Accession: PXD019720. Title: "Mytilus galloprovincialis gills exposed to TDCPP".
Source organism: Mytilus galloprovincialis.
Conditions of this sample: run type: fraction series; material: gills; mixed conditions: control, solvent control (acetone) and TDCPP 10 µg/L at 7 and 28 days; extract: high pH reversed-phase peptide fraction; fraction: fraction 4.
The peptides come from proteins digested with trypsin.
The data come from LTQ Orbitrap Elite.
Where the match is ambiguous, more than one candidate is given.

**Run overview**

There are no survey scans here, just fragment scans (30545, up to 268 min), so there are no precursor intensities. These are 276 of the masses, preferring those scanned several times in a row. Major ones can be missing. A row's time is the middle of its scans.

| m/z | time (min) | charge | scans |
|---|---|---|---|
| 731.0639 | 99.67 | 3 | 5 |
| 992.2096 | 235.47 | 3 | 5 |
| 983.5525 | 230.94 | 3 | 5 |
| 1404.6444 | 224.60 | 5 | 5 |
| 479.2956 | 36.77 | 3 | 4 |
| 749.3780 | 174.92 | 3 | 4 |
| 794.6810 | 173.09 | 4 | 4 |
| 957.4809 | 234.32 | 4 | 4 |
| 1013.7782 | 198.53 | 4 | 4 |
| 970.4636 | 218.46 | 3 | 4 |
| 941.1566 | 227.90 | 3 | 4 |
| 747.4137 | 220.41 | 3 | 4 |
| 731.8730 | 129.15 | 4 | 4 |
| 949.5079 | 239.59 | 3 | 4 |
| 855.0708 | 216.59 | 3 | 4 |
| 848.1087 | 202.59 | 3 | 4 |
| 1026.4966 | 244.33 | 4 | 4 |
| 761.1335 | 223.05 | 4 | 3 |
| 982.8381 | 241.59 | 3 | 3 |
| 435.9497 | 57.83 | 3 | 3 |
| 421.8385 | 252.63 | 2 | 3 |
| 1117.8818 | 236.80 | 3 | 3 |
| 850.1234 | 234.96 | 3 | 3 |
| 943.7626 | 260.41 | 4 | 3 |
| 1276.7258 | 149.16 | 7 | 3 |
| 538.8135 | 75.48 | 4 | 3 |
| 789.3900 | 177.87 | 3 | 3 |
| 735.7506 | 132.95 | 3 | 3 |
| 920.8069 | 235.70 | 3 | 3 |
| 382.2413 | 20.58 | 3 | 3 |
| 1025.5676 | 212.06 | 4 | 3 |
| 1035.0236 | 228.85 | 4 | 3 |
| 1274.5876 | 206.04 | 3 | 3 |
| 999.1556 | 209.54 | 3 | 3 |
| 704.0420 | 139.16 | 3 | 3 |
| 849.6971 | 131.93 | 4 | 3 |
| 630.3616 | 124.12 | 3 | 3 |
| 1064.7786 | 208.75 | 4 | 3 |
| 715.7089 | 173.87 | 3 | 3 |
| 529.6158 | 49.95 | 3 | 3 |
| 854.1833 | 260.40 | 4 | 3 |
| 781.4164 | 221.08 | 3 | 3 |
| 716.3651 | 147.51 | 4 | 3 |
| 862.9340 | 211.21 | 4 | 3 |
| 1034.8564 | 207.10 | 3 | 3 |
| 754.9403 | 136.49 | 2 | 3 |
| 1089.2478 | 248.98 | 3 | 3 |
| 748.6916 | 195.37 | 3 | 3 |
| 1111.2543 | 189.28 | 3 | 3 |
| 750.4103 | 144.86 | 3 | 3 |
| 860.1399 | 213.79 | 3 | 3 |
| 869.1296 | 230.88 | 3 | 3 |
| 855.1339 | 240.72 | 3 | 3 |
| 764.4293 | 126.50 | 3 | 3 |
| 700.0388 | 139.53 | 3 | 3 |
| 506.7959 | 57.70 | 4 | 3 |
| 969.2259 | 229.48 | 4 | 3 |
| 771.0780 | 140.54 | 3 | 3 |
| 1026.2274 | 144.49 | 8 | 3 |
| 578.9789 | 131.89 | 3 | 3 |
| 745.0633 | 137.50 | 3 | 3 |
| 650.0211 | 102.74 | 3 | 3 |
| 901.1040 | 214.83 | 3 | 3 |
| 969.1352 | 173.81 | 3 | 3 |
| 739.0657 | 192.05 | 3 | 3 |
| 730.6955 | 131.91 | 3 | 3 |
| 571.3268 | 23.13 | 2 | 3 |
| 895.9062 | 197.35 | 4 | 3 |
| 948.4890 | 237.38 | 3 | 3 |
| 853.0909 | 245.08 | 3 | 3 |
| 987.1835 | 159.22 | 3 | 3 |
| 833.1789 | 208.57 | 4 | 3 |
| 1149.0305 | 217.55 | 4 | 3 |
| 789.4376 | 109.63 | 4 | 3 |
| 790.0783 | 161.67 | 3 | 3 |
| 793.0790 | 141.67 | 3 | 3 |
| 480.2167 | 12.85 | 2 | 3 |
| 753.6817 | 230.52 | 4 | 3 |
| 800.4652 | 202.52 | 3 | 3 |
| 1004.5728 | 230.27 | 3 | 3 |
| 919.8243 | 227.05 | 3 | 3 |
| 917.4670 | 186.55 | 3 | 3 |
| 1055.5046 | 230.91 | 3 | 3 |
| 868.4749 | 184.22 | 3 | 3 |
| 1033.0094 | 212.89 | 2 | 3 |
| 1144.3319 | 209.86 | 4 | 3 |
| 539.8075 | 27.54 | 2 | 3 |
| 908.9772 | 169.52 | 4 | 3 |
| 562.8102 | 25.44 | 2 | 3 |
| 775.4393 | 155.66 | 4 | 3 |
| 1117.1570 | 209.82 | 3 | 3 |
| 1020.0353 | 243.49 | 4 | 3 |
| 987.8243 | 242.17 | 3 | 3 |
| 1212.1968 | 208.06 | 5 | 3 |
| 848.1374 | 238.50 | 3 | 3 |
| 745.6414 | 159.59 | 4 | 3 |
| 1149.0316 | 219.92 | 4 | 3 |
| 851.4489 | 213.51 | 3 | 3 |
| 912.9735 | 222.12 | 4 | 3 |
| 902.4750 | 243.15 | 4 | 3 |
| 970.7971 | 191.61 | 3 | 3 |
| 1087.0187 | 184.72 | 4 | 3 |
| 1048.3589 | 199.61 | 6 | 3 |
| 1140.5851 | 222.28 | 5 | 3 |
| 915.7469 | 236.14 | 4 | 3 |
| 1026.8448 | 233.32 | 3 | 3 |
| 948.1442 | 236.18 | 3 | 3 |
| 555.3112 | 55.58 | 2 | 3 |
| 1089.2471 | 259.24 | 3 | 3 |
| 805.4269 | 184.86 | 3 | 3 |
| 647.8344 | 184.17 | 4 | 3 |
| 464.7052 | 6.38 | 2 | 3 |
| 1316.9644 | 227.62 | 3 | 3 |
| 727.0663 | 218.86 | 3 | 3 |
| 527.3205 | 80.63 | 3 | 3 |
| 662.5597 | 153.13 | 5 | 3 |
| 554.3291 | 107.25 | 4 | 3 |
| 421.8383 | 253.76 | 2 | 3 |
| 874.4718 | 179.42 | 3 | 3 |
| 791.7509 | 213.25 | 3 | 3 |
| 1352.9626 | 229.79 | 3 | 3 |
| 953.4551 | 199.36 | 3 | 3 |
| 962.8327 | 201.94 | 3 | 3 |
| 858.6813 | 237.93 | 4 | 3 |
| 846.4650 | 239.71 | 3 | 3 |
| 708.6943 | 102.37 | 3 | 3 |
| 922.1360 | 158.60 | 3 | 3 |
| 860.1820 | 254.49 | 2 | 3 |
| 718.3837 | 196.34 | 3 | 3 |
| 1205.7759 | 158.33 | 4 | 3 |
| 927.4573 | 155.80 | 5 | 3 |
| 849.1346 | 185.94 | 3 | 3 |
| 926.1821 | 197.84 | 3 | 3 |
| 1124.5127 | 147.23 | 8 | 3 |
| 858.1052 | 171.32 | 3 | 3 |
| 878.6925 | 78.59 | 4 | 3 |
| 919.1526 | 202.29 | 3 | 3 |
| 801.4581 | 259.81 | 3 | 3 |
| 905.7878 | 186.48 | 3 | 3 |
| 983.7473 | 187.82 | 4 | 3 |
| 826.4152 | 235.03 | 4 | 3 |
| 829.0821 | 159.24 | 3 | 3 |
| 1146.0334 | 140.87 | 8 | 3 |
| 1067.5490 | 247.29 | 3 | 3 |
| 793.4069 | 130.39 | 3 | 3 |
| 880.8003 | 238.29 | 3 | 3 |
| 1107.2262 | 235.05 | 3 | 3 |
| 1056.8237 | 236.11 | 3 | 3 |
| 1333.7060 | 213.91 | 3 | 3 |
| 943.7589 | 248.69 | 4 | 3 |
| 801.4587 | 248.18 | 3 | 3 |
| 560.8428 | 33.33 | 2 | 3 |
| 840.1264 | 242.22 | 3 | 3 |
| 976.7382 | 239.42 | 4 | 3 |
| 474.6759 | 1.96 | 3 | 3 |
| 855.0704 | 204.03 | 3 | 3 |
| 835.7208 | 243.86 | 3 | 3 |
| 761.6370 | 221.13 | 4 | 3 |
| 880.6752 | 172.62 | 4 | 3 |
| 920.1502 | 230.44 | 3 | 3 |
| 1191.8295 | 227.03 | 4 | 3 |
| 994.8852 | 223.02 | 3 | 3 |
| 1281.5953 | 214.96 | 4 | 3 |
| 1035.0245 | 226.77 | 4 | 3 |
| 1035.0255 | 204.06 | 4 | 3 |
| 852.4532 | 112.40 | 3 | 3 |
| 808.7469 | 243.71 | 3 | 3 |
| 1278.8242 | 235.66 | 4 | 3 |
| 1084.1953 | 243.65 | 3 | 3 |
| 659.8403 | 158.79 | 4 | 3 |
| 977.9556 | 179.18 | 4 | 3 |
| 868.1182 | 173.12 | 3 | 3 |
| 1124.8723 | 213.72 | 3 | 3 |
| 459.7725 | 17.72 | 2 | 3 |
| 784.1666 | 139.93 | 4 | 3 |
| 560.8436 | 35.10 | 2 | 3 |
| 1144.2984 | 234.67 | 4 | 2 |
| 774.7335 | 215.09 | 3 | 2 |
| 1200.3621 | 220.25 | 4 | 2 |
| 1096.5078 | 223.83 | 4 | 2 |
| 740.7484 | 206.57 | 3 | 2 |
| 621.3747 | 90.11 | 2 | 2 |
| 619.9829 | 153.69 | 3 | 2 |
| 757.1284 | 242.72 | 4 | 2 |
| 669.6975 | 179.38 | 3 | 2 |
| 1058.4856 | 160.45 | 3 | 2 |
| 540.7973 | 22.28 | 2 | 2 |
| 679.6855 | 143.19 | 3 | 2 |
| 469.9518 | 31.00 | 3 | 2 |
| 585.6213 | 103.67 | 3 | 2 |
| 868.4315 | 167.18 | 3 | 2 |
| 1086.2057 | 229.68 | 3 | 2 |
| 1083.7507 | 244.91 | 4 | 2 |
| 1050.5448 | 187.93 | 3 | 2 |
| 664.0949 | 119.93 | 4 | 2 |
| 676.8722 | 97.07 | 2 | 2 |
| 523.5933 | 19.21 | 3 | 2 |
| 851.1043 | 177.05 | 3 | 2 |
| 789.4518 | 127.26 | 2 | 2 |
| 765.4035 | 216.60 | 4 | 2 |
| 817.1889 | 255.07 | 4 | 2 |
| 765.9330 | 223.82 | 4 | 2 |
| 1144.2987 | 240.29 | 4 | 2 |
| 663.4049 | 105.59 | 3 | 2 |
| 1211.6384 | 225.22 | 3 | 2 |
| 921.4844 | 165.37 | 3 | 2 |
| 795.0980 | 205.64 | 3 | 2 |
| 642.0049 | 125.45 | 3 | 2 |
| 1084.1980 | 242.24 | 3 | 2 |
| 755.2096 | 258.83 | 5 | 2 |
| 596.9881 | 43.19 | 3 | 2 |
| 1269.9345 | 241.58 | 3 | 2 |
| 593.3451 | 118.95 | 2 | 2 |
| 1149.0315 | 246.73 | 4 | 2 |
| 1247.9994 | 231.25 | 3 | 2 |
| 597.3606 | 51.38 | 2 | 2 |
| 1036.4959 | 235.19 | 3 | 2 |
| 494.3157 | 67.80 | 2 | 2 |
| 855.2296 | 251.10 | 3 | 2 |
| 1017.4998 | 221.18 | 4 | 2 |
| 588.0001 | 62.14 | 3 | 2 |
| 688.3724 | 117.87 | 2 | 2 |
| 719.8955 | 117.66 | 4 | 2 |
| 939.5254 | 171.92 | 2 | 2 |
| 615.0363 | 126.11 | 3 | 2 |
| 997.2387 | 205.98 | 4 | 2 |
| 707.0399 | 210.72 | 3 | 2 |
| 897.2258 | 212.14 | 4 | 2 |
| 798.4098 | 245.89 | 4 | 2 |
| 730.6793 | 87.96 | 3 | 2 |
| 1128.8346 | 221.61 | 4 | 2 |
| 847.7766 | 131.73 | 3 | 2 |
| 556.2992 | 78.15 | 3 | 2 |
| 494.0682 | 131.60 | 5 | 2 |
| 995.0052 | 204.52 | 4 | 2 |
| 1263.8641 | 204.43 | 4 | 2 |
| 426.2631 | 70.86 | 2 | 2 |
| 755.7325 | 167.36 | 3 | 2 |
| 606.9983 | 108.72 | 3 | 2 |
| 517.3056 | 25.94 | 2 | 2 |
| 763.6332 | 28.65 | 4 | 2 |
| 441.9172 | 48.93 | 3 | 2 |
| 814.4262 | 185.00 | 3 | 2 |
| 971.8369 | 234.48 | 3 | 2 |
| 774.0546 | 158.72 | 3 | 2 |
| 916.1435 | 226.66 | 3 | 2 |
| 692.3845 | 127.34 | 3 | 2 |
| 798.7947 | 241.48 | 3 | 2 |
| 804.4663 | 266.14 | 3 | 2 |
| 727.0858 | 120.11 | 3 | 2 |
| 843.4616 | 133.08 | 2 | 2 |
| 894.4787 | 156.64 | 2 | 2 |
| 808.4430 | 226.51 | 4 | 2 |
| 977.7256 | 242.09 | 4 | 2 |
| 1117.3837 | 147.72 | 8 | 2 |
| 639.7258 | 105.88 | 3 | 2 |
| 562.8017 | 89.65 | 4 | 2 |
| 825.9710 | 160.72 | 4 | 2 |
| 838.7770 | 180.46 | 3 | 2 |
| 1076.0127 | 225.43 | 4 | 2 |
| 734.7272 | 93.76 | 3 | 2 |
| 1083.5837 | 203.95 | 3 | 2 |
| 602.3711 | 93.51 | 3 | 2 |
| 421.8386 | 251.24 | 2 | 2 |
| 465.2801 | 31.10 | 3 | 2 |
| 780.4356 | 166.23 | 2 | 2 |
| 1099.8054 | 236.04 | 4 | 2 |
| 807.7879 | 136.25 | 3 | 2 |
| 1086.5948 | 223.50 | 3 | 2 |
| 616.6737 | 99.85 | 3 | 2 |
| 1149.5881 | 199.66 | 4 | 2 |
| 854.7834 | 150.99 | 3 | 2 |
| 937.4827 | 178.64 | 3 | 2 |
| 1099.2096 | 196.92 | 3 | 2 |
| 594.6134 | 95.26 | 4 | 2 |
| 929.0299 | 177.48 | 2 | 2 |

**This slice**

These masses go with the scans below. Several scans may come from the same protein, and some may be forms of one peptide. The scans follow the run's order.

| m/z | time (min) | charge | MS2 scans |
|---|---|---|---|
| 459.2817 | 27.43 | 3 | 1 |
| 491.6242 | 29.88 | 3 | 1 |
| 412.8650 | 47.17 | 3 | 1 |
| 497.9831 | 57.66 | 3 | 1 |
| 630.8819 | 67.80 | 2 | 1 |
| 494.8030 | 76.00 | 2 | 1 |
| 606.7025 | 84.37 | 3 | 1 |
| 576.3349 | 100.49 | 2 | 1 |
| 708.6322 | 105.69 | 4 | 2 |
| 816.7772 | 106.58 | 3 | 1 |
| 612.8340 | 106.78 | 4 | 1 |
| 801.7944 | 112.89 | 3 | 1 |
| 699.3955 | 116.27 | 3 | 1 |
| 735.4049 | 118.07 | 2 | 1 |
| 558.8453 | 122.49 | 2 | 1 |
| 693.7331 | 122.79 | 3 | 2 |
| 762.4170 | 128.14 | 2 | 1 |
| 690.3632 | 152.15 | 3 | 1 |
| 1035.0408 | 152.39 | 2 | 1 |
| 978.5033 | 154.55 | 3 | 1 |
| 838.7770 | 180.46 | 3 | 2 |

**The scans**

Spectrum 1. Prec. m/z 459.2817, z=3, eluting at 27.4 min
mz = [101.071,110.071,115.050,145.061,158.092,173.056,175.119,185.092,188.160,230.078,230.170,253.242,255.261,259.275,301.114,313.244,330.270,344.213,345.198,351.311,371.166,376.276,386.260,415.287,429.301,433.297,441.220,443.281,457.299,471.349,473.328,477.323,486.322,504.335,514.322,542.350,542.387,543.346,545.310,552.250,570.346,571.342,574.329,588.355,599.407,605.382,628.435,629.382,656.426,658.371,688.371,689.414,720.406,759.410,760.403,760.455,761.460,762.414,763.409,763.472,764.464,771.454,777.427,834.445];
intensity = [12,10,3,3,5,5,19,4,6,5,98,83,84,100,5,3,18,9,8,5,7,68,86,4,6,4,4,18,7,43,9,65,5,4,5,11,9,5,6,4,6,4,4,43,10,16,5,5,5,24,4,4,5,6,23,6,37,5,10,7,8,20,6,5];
Matched peaks: 101.071: imm. Q, 230.078: internal GGD, 230.170: intact tag, 301.114: internal GDQ, 376.276: y1, 471.349: b2, 477.323: y2, 486.322: internal K(tmt)AG, 542.387: b3, 543.346: internal K(tmt)AGG, 588.355: y3-NH3, 599.407: b4, 605.382: y3, 628.435: a5, 656.426: b5, 720.406: y4, 759.410: y5-H2O, 760.403: y5-NH3, 771.454: b6, 777.427: y5, 834.445: y6
Proposed peptide: IK(tmt)AGGDQTK(tmt) 0.99
From: Na(+)/H(+) exchange regulatory cofactor NHE-RF1 (MGAL_10B090183, A0A8B6EU84)

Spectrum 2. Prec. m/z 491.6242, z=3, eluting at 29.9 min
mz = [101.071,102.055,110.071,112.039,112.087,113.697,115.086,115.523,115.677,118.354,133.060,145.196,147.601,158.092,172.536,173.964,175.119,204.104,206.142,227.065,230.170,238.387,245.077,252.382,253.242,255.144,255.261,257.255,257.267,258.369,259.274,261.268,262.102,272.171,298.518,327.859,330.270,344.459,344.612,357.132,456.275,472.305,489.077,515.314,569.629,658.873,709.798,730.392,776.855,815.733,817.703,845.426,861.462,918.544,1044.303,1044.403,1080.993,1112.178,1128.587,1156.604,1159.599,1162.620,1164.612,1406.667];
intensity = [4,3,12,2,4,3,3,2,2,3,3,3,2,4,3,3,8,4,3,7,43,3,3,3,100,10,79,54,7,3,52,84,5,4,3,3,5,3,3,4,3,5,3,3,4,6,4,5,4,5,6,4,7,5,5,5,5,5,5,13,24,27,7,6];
Matched peaks: 101.071: imm. Q, 102.055: a1, 112.087: imm. R-NH3, 158.092: y1-NH3, 175.119: y1, 227.065: b2-H2O, 230.170: intact tag, 245.077: b2, 255.144: y2-NH3, 272.171: y2, 730.392: b4
Proposed peptide: (ac)-SDQK(tmt)NK(tmt)PR 0.65; else another sequence or form 0.35
From: Na(+)/H(+) exchange regulatory cofactor NHE-RF1 (MGAL_10B090183, A0A8B6EU84), if the peptide is right

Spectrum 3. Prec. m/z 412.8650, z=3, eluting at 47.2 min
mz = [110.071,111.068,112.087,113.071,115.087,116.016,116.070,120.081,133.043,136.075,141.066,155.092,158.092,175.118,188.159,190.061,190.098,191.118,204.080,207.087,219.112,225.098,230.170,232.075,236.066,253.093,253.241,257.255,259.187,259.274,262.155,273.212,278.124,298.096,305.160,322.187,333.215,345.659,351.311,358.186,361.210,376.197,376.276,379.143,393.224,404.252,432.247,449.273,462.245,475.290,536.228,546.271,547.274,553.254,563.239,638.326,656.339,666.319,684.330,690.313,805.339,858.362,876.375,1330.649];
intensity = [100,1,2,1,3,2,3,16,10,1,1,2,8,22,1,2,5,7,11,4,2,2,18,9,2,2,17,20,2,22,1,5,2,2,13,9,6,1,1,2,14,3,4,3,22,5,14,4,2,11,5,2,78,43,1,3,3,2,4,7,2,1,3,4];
Matched peaks: 110.071: imm. H, 112.087: imm. R-NH3, 120.081: imm. F, 133.043: imm. C(cam), 158.092: y1-NH3, 175.118: y1, 191.118: internal AF-CO, 204.080: internal C(cam)A-CO, 219.112: internal AF, 225.098: internal DH-CO, 230.170: intact tag, 232.075: internal C(cam)A, 253.093: internal DH, 298.096: internal HC(cam), 305.160: y2-NH3, 322.187: y2, 333.215: a1, 345.659: y5²⁺, 361.210: b1, 376.197: y3-NH3, 379.143: internal C(cam)AF, 393.224: y3, 404.252: a2, 432.247: b2, 536.228: y4-NH3, 547.274: b3, 553.254: y4, 656.339: a4, 666.319: b4-H2O, 684.330: b4, 690.313: y5, 805.339: y6, 858.362: y7-H2O, 876.375: y7
Proposed peptide: (tmt)-MADHC(cam)AFR 0.99
From: Uncharacterized protein (MGAL_10B042003, A0A8B6BYF3)

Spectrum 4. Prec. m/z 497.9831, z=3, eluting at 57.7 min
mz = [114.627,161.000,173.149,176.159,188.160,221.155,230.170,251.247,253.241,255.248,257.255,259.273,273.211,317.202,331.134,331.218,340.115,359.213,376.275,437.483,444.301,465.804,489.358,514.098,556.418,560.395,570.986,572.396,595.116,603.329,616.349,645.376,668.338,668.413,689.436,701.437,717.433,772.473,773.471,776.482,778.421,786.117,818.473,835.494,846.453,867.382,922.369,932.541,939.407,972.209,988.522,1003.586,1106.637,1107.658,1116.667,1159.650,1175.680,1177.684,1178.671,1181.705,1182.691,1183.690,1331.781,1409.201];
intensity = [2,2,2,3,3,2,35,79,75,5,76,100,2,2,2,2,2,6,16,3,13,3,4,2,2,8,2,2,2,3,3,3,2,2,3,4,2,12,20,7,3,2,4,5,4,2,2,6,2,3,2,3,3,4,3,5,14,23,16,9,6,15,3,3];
Matched peaks: 230.170: intact tag, 317.202: b1, 376.275: y1, 489.358: y2, 560.395: y3, 689.436: y4, 818.473: y5, 932.541: b4, 1003.586: b5, 1116.667: b6
Proposed peptide: (tmt)-SK(tmt)EEAIK(tmt) 0.70; else (tmt)-SK(tmt)EEALK(tmt) 0.15
From: Peptidyl-prolyl cis-trans isomerase (MGAL_10B016278, A0A8B6C609)

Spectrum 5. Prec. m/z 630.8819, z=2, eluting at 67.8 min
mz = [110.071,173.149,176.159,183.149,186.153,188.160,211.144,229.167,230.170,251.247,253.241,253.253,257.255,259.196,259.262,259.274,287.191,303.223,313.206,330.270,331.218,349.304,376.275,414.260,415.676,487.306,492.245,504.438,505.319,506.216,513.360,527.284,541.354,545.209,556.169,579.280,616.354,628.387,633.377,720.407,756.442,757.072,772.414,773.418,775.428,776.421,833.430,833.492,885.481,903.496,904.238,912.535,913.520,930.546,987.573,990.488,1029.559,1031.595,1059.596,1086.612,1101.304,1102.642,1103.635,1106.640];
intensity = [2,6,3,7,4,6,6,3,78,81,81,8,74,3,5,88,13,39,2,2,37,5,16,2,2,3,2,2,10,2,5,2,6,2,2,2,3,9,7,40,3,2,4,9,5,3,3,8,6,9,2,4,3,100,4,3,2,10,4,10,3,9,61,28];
Matched peaks: 230.170: intact tag, 303.223: a1, 331.218: b1, 376.275: y1, 487.306: y2-H2O, 505.319: y2, 513.360: a3, 541.354: b3, 616.354: y3-NH3, 628.387: b4, 633.377: y3, 720.407: y4, 756.442: b5, 833.492: y5, 885.481: b6, 912.535: y6-H2O, 913.520: y6-NH3, 930.546: y6
Proposed peptide: (tmt)-TPLSQEK(tmt) 0.99
From: Proteasome subunit beta (MGAL_10B001090, A0A8B6C1U6)

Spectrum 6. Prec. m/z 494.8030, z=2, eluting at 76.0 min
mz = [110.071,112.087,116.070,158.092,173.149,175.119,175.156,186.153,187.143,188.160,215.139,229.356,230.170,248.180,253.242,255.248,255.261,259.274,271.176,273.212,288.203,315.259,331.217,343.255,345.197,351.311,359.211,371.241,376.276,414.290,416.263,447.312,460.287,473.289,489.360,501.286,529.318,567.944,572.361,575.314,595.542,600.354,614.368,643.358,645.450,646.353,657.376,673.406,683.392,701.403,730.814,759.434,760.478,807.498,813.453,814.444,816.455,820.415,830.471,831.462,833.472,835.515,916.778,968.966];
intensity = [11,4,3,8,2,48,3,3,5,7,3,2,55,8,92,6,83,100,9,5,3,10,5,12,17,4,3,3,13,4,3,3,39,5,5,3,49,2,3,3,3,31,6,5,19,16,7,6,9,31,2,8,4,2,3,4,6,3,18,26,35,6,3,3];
Matched peaks: 112.087: imm. R-NH3, 158.092: y1-NH3, 175.119: y1, 230.170: intact tag, 271.176: y2-NH3, 288.203: y2, 315.259: a1, 343.255: b1, 371.241: y3-H2O, 414.290: b2, 460.287: y4, 529.318: b3, 572.361: a4, 575.314: y5, 600.354: b4, 646.353: y6, 673.406: a5, 683.392: b5-H2O, 701.403: b5
Proposed peptide: (tmt)-LADATIR 0.99
From: Zonadhesin (MGAL_10B036615, A0A8B6D481)

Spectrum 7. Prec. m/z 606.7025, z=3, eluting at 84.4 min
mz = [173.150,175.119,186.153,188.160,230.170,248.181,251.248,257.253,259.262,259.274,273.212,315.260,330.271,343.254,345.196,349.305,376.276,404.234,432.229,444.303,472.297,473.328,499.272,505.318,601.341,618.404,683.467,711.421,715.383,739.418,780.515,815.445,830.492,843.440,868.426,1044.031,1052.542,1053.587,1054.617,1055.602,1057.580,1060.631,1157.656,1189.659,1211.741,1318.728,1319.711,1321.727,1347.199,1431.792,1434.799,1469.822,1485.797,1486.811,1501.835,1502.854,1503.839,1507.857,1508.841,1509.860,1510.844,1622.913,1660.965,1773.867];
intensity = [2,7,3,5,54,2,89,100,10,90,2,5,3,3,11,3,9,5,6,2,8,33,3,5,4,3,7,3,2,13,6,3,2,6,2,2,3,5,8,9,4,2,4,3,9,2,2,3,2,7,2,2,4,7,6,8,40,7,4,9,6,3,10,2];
Matched peaks: 230.170: intact tag, 315.260: a1, 343.254: b1, 376.276: y1, 444.303: a2, 472.297: b2, 505.318: y2, 601.341: b3, 618.404: y3, 815.445: a5, 843.440: b5
Proposed peptide: (tmt)-IEEQNK(tmt)LEK(tmt) 0.70; else (tmt)-EIENQIK(tmt)EK(tmt) 0.20
From: AP-3 complex subunit sigma (MGAL_10B022932, A0A8B6DZQ6), if the peptide is right

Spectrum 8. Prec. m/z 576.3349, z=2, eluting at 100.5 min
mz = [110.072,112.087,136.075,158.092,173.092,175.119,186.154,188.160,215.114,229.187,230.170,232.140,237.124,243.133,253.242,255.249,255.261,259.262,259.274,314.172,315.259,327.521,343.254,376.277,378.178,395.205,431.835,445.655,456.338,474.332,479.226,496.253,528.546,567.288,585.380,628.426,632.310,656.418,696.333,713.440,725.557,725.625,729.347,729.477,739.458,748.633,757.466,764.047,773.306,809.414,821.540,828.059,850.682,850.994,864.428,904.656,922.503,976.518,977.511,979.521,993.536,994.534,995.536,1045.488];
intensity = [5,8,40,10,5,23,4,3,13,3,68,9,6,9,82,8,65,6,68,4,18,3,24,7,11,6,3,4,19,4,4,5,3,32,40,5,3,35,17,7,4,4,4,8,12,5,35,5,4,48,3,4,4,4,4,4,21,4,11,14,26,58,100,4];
Matched peaks: 112.087: imm. R-NH3, 136.075: imm. Y, 158.092: y1-NH3, 175.119: y1, 215.114: y2-NH3, 230.170: intact tag, 232.140: y2, 314.172: internal LEA, 315.259: a1, 343.254: b1, 378.178: y3-NH3, 395.205: y3, 456.338: b2, 479.226: y4-NH3, 496.253: y4, 567.288: y5, 585.380: b3, 628.426: a4, 656.418: b4, 696.333: y6, 739.458: b5-H2O, 757.466: b5, 809.414: y7
Proposed peptide: (tmt)-ILEATYGR 0.99
From: Zonadhesin (MGAL_10B036615, A0A8B6D481)

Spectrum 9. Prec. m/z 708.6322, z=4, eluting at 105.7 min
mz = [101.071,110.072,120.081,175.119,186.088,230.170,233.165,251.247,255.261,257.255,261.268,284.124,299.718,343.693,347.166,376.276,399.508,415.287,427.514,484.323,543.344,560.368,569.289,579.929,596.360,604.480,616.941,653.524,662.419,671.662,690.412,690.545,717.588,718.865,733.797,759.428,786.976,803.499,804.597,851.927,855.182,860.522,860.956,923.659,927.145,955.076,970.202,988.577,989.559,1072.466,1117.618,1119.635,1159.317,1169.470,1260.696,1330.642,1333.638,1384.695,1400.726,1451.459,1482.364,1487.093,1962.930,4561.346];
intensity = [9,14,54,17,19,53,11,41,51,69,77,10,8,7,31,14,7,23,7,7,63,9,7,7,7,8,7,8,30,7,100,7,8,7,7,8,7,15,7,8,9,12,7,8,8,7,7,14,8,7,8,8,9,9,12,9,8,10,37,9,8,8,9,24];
Matched peaks: 101.071: imm. Q, 120.081: imm. F, 175.119: y1, 186.088: internal AGG, 230.170: intact tag, 284.124: internal PAD, 347.166: y3, 415.287: b2, 543.344: b3, 662.419: a4, 690.412: b4, 803.499: b5, 860.522: b6, 988.577: b7, 989.559: y7, 1117.618: y9, 1400.726: y12
Proposed peptide: K(tmt)GQFIGQIDAGSPADAGGLK(tmt)DGDR 0.90
From: Na(+)/H(+) exchange regulatory cofactor NHE-RF1 (MGAL_10B090183, A0A8B6EU84)

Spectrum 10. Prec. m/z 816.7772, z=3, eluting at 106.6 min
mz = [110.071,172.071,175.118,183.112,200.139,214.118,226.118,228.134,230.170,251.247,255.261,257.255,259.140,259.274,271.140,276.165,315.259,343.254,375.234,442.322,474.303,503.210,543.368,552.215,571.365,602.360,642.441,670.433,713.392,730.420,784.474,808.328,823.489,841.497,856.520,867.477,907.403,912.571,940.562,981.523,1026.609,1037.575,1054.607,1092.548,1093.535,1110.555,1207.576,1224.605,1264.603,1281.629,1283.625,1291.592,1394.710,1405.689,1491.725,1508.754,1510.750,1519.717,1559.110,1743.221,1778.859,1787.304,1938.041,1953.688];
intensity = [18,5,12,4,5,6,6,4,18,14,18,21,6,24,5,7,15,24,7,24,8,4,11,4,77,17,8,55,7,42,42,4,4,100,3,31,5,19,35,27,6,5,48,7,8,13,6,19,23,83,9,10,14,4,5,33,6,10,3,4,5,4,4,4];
Matched peaks: 110.071: imm. H, 172.071: internal NG, 175.118: y1, 200.139: internal NI-CO, 214.118: internal VN, 228.134: internal NI, 230.170: intact tag, 259.140: y2-NH3, 271.140: internal VNG, 276.165: y2, 315.259: a1, 343.254: b1, 375.234: y3, 442.322: b2, 474.303: y4, 543.368: a3, 571.365: b3, 602.360: y5, 642.441: a4, 670.433: b4, 713.392: y6-NH3, 730.420: y6, 784.474: b5, 823.489: b6-H2O, 841.497: b6, 867.477: y7, 912.571: a7, 940.562: b7, 981.523: y8, 1026.609: a8, 1037.575: b8-NH3, 1054.607: b8, 1092.548: y9-H2O, 1093.535: y9-NH3, 1110.555: y9, 1207.576: y10-NH3, 1224.605: y10, 1264.603: y11-NH3, 1281.629: y11, 1394.710: y12, 1491.725: y13-NH3, 1508.754: y13
Proposed peptide: (tmt)-IVEVNGVNIGNENHQQVVTR 0.99
From: Na(+)/H(+) exchange regulatory cofactor NHE-RF1 (MGAL_10B090183, A0A8B6EU84)

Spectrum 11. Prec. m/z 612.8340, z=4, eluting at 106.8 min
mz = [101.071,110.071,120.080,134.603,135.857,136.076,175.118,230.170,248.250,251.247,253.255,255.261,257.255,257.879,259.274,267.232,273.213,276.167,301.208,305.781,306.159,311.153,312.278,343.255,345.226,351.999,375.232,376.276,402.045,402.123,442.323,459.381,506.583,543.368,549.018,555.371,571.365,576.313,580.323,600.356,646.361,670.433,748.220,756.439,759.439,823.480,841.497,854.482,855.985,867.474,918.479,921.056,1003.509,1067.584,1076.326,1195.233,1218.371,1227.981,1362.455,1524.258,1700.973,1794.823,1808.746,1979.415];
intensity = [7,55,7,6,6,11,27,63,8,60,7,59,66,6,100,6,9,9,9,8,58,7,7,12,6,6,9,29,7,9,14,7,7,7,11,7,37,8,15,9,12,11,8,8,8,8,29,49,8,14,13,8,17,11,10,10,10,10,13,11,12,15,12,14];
The same neutral mass as scan 10, at another charge and at about the same time. Recurring here: that scan's b2, b3, b4, b6, y1, y2, y3 and y7.
Matched peaks: 101.071: imm. Q, 110.071: imm. H, 175.118: y1, 230.170: intact tag, 276.167: y2, 343.255: b1, 375.232: y3, 442.323: b2, 543.368: a3, 571.365: b3, 670.433: b4, 823.480: b6-H2O, 841.497: b6, 867.474: y7
Proposed peptide: (tmt)-IVEVNGVNIGNENHQQVVTR 0.90
From: Na(+)/H(+) exchange regulatory cofactor NHE-RF1 (MGAL_10B090183, A0A8B6EU84)

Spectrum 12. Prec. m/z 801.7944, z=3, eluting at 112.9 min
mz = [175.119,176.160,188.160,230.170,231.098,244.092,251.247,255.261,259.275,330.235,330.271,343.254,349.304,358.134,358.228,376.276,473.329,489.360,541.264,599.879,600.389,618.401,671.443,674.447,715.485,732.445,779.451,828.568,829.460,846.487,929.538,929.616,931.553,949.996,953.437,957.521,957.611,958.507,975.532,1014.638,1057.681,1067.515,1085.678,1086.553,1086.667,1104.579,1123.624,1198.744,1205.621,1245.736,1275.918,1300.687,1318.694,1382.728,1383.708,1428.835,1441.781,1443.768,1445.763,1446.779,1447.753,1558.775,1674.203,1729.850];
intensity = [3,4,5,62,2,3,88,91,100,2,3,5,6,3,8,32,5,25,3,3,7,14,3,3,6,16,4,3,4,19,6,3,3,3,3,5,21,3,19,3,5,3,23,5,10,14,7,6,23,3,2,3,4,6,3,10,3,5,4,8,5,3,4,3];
Matched peaks: 230.170: intact tag, 330.235: a1, 358.134: internal ENN, 358.228: b1, 376.276: y1, 489.360: y2, 599.879: b6²⁺, 600.389: y3-H2O, 618.401: y3, 715.485: b2, 732.445: y4, 779.451: b9²⁺, 828.568: b3, 829.460: y5-NH3, 846.487: y5, 929.616: a4, 957.521: y6-H2O, 957.611: b4, 958.507: y6-NH3, 975.532: y6, 1057.681: a5, 1085.678: b5, 1086.553: y7-H2O, 1104.579: y7, 1198.744: b6, 1205.621: y8, 1300.687: y9-H2O, 1318.694: y9, 1428.835: b8, 1558.775: y11-NH3
Proposed peptide: (tmt)-QK(tmt)IEQLTEENNELK(tmt) 0.99
From: c-Myc-binding protein (MGAL_10B092677, A0A8B6GPL4)

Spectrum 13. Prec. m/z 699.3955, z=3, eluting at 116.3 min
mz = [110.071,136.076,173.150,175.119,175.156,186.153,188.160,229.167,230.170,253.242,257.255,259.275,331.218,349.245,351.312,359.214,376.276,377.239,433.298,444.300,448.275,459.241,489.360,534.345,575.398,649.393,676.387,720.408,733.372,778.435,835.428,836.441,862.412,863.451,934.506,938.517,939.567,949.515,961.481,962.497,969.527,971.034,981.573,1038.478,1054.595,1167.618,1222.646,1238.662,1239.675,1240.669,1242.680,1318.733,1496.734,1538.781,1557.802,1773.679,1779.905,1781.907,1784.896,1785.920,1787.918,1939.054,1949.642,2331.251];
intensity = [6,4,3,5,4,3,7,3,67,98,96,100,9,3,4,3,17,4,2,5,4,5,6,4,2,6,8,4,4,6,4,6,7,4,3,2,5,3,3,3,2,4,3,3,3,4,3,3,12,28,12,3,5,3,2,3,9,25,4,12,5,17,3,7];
Matched peaks: 230.170: intact tag, 331.218: b1, 376.276: y1, 444.300: b2, 489.360: y2, 649.393: y3, 733.372: b4, 778.435: y4, 862.412: b5, 961.481: b6, 1318.733: b7
Proposed peptide: (tmt)-TLC(cam)EEVK(tmt)EC(cam)LK(tmt) 0.90
From: Zonadhesin (MGAL_10B036615, A0A8B6D481)

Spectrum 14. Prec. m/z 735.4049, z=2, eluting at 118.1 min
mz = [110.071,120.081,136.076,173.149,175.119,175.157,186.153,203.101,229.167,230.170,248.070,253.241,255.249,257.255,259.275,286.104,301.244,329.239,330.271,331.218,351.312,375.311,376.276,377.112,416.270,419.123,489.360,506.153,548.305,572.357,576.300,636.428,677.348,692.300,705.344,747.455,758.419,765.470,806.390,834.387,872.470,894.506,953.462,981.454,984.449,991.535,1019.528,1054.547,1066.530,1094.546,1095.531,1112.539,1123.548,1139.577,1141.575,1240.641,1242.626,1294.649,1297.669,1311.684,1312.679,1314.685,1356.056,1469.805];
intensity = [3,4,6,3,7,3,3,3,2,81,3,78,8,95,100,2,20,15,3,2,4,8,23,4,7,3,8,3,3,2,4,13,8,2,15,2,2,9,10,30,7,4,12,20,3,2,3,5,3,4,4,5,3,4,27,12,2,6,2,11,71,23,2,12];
Matched peaks: 120.081: imm. F, 230.170: intact tag, 301.244: a1, 329.239: b1, 376.276: y1, 377.112: internal SC(cam)E, 416.270: b2, 419.123: internal C(cam)EE, 489.360: y2, 506.153: internal SC(cam)EE, 548.305: a3, 576.300: b3, 636.428: y3, 677.348: a4, 705.344: b4, 747.455: y4-H2O, 765.470: y4, 806.390: a5, 834.387: b5, 894.506: y5, 953.462: a6, 981.454: b6, 1054.547: y6, 1094.546: b7, 1141.575: y7, 1469.805: precursor
Proposed peptide: (tmt)-VSC(cam)EEFLK(tmt) 0.99
From: Sulfhydryl light chain (MGAL_10B069198, A0A8B6CHC6)

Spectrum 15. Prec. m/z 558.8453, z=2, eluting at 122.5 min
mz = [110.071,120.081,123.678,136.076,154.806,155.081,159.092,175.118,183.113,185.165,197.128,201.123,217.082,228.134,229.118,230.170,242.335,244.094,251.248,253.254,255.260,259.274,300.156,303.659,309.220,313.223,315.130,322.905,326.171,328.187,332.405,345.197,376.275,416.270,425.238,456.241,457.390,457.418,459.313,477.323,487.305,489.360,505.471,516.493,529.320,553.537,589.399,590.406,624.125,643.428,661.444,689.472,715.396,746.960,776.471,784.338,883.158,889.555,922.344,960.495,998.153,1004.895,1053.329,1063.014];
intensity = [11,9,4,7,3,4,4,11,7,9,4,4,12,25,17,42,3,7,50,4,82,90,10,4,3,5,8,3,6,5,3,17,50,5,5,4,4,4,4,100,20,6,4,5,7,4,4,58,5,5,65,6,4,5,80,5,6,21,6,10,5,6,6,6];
Matched peaks: 201.123: internal LD-CO, 228.134: b3, 229.118: internal LD, 230.170: intact tag, 300.156: internal LDA, 328.187: internal VLD, 376.275: y1, 456.241: b5, 459.313: y2-H2O, 477.323: y2, 590.406: y3, 643.428: y4-H2O, 661.444: y4, 776.471: y5, 889.555: y6
Proposed peptide: AGVLDALTK(tmt) 0.99
From: c-Myc-binding protein (MGAL_10B092677, A0A8B6GPL4)

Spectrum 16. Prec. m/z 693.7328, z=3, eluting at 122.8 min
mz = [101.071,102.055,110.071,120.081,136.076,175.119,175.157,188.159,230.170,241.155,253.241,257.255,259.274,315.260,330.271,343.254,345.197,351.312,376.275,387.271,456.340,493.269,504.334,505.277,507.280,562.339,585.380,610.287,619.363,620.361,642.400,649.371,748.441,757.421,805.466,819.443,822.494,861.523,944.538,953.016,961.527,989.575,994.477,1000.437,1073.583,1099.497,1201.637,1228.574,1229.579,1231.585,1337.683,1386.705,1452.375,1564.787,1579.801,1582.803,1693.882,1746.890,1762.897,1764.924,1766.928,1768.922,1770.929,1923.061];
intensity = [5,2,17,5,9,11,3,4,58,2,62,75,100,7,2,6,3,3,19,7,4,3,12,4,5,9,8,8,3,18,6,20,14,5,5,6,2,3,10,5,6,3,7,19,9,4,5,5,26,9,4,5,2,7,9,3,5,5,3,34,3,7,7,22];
Matched peaks: 101.071: imm. Q, 102.055: imm. E, 136.076: imm. Y, 230.170: intact tag, 315.260: a1, 343.254: b1, 376.275: y1, 456.340: b2, 562.339: y3, 585.380: b3, 642.400: b4, 649.371: y4, 748.441: y5, 805.466: b5, 861.523: y6, 944.538: b6-NH3, 989.575: y7, 1073.583: b7-NH3, 1201.637: b8-NH3
Proposed peptide: (tmt)-ILEGYREQIVSGEK(tmt) 0.99
From: Peptidyl-prolyl cis-trans isomerase (MGAL_10B016278, A0A8B6C609)

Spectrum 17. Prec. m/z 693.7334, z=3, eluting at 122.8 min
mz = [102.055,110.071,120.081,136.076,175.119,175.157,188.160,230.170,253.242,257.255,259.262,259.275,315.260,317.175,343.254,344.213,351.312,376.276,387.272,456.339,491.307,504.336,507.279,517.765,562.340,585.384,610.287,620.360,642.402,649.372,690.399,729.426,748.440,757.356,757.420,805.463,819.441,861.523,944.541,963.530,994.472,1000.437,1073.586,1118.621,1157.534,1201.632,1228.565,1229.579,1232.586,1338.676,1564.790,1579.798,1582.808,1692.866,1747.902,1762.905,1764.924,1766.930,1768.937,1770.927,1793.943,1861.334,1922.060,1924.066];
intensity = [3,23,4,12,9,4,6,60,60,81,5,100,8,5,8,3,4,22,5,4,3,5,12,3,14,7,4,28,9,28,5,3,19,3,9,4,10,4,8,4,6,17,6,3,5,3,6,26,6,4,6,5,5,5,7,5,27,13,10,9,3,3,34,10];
Same precursor as scan 16 and at about the same time. The peaks in common include scan 16's b3, b4, b5, y1, y3, y4, y5 and y6.
Matched peaks: 102.055: imm. E, 136.076: imm. Y, 230.170: intact tag, 315.260: a1, 343.254: b1, 376.276: y1, 456.339: b2, 562.340: y3, 585.384: b3, 642.402: b4, 649.372: y4, 748.440: y5, 805.463: b5, 861.523: y6, 944.541: b6-NH3, 1073.586: b7-NH3, 1118.621: y8, 1201.632: b8-NH3
Proposed peptide: (tmt)-ILEGYREQIVSGEK(tmt) 0.99
From: Peptidyl-prolyl cis-trans isomerase (MGAL_10B016278, A0A8B6C609)

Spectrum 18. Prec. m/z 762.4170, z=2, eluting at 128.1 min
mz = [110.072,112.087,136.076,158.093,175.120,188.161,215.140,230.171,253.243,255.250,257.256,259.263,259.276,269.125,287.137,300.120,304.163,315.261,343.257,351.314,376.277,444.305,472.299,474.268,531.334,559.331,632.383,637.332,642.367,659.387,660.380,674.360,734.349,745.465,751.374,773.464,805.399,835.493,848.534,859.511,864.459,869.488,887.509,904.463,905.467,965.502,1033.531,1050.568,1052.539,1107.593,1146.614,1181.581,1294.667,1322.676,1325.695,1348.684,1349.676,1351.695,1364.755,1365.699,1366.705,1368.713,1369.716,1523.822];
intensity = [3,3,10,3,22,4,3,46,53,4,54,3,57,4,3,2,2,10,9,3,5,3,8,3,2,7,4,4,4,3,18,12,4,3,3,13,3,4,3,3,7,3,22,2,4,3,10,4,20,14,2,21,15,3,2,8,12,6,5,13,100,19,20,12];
Matched peaks: 112.087: imm. R-NH3, 136.076: imm. Y, 158.093: y1-NH3, 175.120: y1, 230.171: intact tag, 287.137: y2-NH3, 304.163: y2, 315.261: a1, 343.257: b1, 444.305: a2, 472.299: b2, 474.268: y4, 531.334: a3, 559.331: b3, 632.383: a4, 637.332: y5, 642.367: b4-H2O, 660.380: b4, 734.349: y6-NH3, 745.465: a5, 751.374: y6, 773.464: b5, 859.511: a6, 864.459: y7, 869.488: b6-H2O, 887.509: b6, 965.502: y8, 1050.568: b7, 1052.539: y9, 1107.593: b8, 1181.581: y10
Proposed peptide: (tmt)-LESTLNYGLER 0.99
From: Beta'-coat protein (MGAL_10B047961, A0A8B6CNW7)

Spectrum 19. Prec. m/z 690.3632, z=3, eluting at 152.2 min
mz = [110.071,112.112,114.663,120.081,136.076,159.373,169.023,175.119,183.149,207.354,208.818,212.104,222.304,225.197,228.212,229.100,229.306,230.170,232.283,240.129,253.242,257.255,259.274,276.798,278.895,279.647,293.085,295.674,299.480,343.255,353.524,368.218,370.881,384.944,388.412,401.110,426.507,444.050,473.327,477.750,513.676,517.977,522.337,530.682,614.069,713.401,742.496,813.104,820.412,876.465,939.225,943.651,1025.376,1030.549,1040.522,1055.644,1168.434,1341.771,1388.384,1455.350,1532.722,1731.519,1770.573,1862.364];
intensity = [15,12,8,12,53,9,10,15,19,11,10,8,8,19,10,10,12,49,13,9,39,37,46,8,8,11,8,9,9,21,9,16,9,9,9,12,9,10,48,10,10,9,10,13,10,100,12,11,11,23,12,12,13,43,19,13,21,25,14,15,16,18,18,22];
Matched peaks: 136.076: imm. Y, 175.119: y1, 230.170: intact tag, 343.255: b1, 713.401: b5, 820.412: y7, 876.465: b6, 1030.549: y9
Proposed peptide: (tmt)-LPTGDYYPINTEITSR 0.90
From: Uncharacterized protein (MGAL_10B059456, A0A8B6EXX5)

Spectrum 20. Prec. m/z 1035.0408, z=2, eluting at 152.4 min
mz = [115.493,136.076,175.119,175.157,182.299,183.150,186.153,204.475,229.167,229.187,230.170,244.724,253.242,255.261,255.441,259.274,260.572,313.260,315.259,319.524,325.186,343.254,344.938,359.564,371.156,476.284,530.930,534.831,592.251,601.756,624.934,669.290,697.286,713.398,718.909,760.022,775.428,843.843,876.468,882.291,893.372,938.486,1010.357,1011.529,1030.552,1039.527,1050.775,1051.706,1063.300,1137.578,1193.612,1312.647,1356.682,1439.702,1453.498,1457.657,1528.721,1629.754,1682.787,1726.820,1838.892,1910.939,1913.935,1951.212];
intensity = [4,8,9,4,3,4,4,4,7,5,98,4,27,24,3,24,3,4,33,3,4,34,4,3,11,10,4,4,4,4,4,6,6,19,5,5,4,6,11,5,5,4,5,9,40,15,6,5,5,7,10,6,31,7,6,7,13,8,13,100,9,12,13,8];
The same neutral mass as scan 19, in a different charge state and at about the same time. Shared peaks include scan 19's b1, b5, b6, y1 and y9.
Matched peaks: 136.076: imm. Y, 175.119: y1, 230.170: intact tag, 315.259: a1, 325.186: internal PIN, 343.254: b1, 371.156: internal PTGD, 476.284: y4, 697.286: internal PTGDYY, 713.398: b5, 876.468: b6, 1011.529: a7, 1030.552: y9, 1039.527: b7, 1193.612: y10, 1356.682: y11, 1528.721: y13, 1629.754: y14, 1726.820: y15
Proposed peptide: (tmt)-LPTGDYYPINTEITSR 0.99
From: Uncharacterized protein (MGAL_10B059456, A0A8B6EXX5)

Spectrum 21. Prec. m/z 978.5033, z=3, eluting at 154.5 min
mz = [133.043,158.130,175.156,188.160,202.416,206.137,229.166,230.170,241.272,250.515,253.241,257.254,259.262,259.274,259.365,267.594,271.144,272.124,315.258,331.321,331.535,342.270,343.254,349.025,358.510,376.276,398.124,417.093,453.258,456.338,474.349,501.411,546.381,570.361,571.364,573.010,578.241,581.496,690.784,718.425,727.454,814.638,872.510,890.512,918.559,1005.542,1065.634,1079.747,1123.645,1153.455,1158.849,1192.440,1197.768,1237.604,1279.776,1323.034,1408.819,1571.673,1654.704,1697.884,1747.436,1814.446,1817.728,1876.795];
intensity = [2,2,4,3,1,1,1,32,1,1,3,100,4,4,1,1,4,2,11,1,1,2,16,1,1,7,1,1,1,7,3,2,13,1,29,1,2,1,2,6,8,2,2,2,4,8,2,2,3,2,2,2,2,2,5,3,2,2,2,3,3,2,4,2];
Matched peaks: 133.043: imm. C(cam), 230.170: intact tag, 272.124: internal N(deam)GV, 315.258: a1, 343.254: b1, 376.276: y1, 456.338: b2, 546.381: y3, 571.364: b3, 718.425: y5, 727.454: b5, 872.510: b6-H2O, 890.512: b6, 1005.542: b7, 1279.776: y8, 1408.819: y9, 1697.884: y11
Proposed peptide: (tmt)-LLN(deam)GVYDC(cam)AC(cam)EEGFK(tmt)GDGIK(tmt) 0.99
From: Zonadhesin (MGAL_10B036615, A0A8B6D481)

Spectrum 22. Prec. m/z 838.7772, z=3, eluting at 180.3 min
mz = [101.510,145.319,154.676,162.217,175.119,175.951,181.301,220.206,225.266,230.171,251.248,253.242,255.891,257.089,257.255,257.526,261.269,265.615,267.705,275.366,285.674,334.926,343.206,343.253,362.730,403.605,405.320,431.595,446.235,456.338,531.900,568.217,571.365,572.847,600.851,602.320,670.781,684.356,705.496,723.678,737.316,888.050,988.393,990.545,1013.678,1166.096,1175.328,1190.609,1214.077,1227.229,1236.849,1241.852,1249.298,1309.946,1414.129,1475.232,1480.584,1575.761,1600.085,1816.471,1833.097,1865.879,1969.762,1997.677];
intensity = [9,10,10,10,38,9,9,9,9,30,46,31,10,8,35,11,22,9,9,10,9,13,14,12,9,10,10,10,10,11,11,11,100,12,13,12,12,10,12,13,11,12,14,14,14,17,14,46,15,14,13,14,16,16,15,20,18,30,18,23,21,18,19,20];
Matched peaks: 175.119: y1, 230.171: intact tag, 343.253: b1, 446.235: y4, 456.338: b2, 571.365: b3, 1190.609: y11, 1575.761: y15
Proposed peptide: (tmt)-LIDPDRAQADAEVLFNAGVDR 0.90
From: Annexin (MGAL_10B016118, A0A8B6CIM9)

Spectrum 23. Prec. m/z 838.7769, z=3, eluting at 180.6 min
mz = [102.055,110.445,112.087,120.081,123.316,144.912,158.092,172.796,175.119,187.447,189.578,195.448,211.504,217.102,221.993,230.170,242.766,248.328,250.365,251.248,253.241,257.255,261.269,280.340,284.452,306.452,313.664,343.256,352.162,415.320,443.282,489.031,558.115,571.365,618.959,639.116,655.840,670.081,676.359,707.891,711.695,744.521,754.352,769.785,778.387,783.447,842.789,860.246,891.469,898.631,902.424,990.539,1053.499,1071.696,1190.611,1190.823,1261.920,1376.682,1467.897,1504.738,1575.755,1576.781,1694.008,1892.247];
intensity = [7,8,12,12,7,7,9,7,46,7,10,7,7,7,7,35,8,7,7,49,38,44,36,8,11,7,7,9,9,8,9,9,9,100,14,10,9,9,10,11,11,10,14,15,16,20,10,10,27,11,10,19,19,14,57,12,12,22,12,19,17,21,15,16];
Same precursor as scan 22 and at about the same time. Recurring here: scan 22's b1, b3, y1 and y11.
Matched peaks: 102.055: imm. E, 112.087: imm. R-NH3, 120.081: imm. F, 158.092: y1-NH3, 175.119: y1, 230.170: intact tag, 343.256: b1, 571.365: b3, 778.387: y7, 783.447: b5, 891.469: y8, 990.539: y9, 1190.611: y11, 1376.682: y13, 1504.738: y14
Proposed peptide: (tmt)-LIDPDRAQADAEVLFNAGVDR 0.99
From: Annexin (MGAL_10B016118, A0A8B6CIM9)

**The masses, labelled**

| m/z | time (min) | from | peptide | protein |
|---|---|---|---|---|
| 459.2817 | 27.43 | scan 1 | IK(tmt)AGGDQTK(tmt) | Na(+)/H(+) exchange regulatory cofactor NHE-RF1 (A0A8B6EU84) |
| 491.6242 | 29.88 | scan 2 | (ac)-SDQK(tmt)NK(tmt)PR (uncertain) | Na(+)/H(+) exchange regulatory cofactor NHE-RF1 (A0A8B6EU84), if the peptide is right |
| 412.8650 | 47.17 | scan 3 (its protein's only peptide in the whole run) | (tmt)-MADHC(cam)AFR | Uncharacterized protein (A0A8B6BYF3) (rests on one peptide) |
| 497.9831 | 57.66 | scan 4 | (tmt)-SK(tmt)EEAIK(tmt) (I or L uncertain) | Peptidyl-prolyl cis-trans isomerase (A0A8B6C609) |
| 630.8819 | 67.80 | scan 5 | (tmt)-TPLSQEK(tmt) | Proteasome subunit beta (A0A8B6C1U6) |
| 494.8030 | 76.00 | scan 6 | (tmt)-LADATIR | Zonadhesin (A0A8B6D481) |
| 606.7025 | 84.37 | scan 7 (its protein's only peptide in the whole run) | (tmt)-IEEQNK(tmt)LEK(tmt) (uncertain) | AP-3 complex subunit sigma (A0A8B6DZQ6), if the peptide is right (rests on one peptide) |
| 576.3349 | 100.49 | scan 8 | (tmt)-ILEATYGR | Zonadhesin (A0A8B6D481) |
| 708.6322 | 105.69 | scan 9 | K(tmt)GQFIGQIDAGSPADAGGLK(tmt)DGDR | Na(+)/H(+) exchange regulatory cofactor NHE-RF1 (A0A8B6EU84) |
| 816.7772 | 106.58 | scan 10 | (tmt)-IVEVNGVNIGNENHQQVVTR | Na(+)/H(+) exchange regulatory cofactor NHE-RF1 (A0A8B6EU84) |
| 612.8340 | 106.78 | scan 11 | (tmt)-IVEVNGVNIGNENHQQVVTR | Na(+)/H(+) exchange regulatory cofactor NHE-RF1 (A0A8B6EU84) |
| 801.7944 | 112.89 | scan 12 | (tmt)-QK(tmt)IEQLTEENNELK(tmt) | c-Myc-binding protein (A0A8B6GPL4) |
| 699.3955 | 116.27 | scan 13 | (tmt)-TLC(cam)EEVK(tmt)EC(cam)LK(tmt) | Zonadhesin (A0A8B6D481) |
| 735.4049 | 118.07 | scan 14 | (tmt)-VSC(cam)EEFLK(tmt) | Sulfhydryl light chain (A0A8B6CHC6) |
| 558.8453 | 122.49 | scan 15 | AGVLDALTK(tmt) | c-Myc-binding protein (A0A8B6GPL4) |
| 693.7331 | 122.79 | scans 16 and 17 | (tmt)-ILEGYREQIVSGEK(tmt) | Peptidyl-prolyl cis-trans isomerase (A0A8B6C609) |
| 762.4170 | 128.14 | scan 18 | (tmt)-LESTLNYGLER | Beta'-coat protein (A0A8B6CNW7) |
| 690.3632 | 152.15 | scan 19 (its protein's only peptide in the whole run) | (tmt)-LPTGDYYPINTEITSR | Uncharacterized protein (A0A8B6EXX5) (rests on one peptide) |
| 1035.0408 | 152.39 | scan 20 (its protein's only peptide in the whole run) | (tmt)-LPTGDYYPINTEITSR | Uncharacterized protein (A0A8B6EXX5) (rests on one peptide) |
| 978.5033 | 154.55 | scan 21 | (tmt)-LLN(deam)GVYDC(cam)AC(cam)EEGFK(tmt)GDGIK(tmt) | Zonadhesin (A0A8B6D481) |
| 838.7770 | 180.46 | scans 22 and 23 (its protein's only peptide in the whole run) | (tmt)-LIDPDRAQADAEVLFNAGVDR | Annexin (A0A8B6CIM9) (rests on one peptide) |

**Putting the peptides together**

- Scans 1, 9, 10 and 11: 3 peptides of Na(+)/H(+) exchange regulatory cofactor NHE-RF1 (MGAL_10B090183, A0A8B6EU84). These scans cover residues 59-78, 359-382 and 403-411 of its 531 residues. Scan 2 may belong here too.
- Scans 4, 16 and 17: 2 peptides of Peptidyl-prolyl cis-trans isomerase (MGAL_10B016278, A0A8B6C609). These scans cover residues 71-91 of its 153 residues.
- Scans 6, 8, 13 and 21: 4 peptides of Zonadhesin (MGAL_10B036615, A0A8B6D481). These scans cover residues 1062-1081, 1113-1120, 1287-1293 and 2063-2073 of its 2485 residues.
- Scans 12 and 15: 2 peptides of c-Myc-binding protein (MGAL_10B092677, A0A8B6GPL4). These scans cover residues 19-27 and 72-85 of its 126 residues.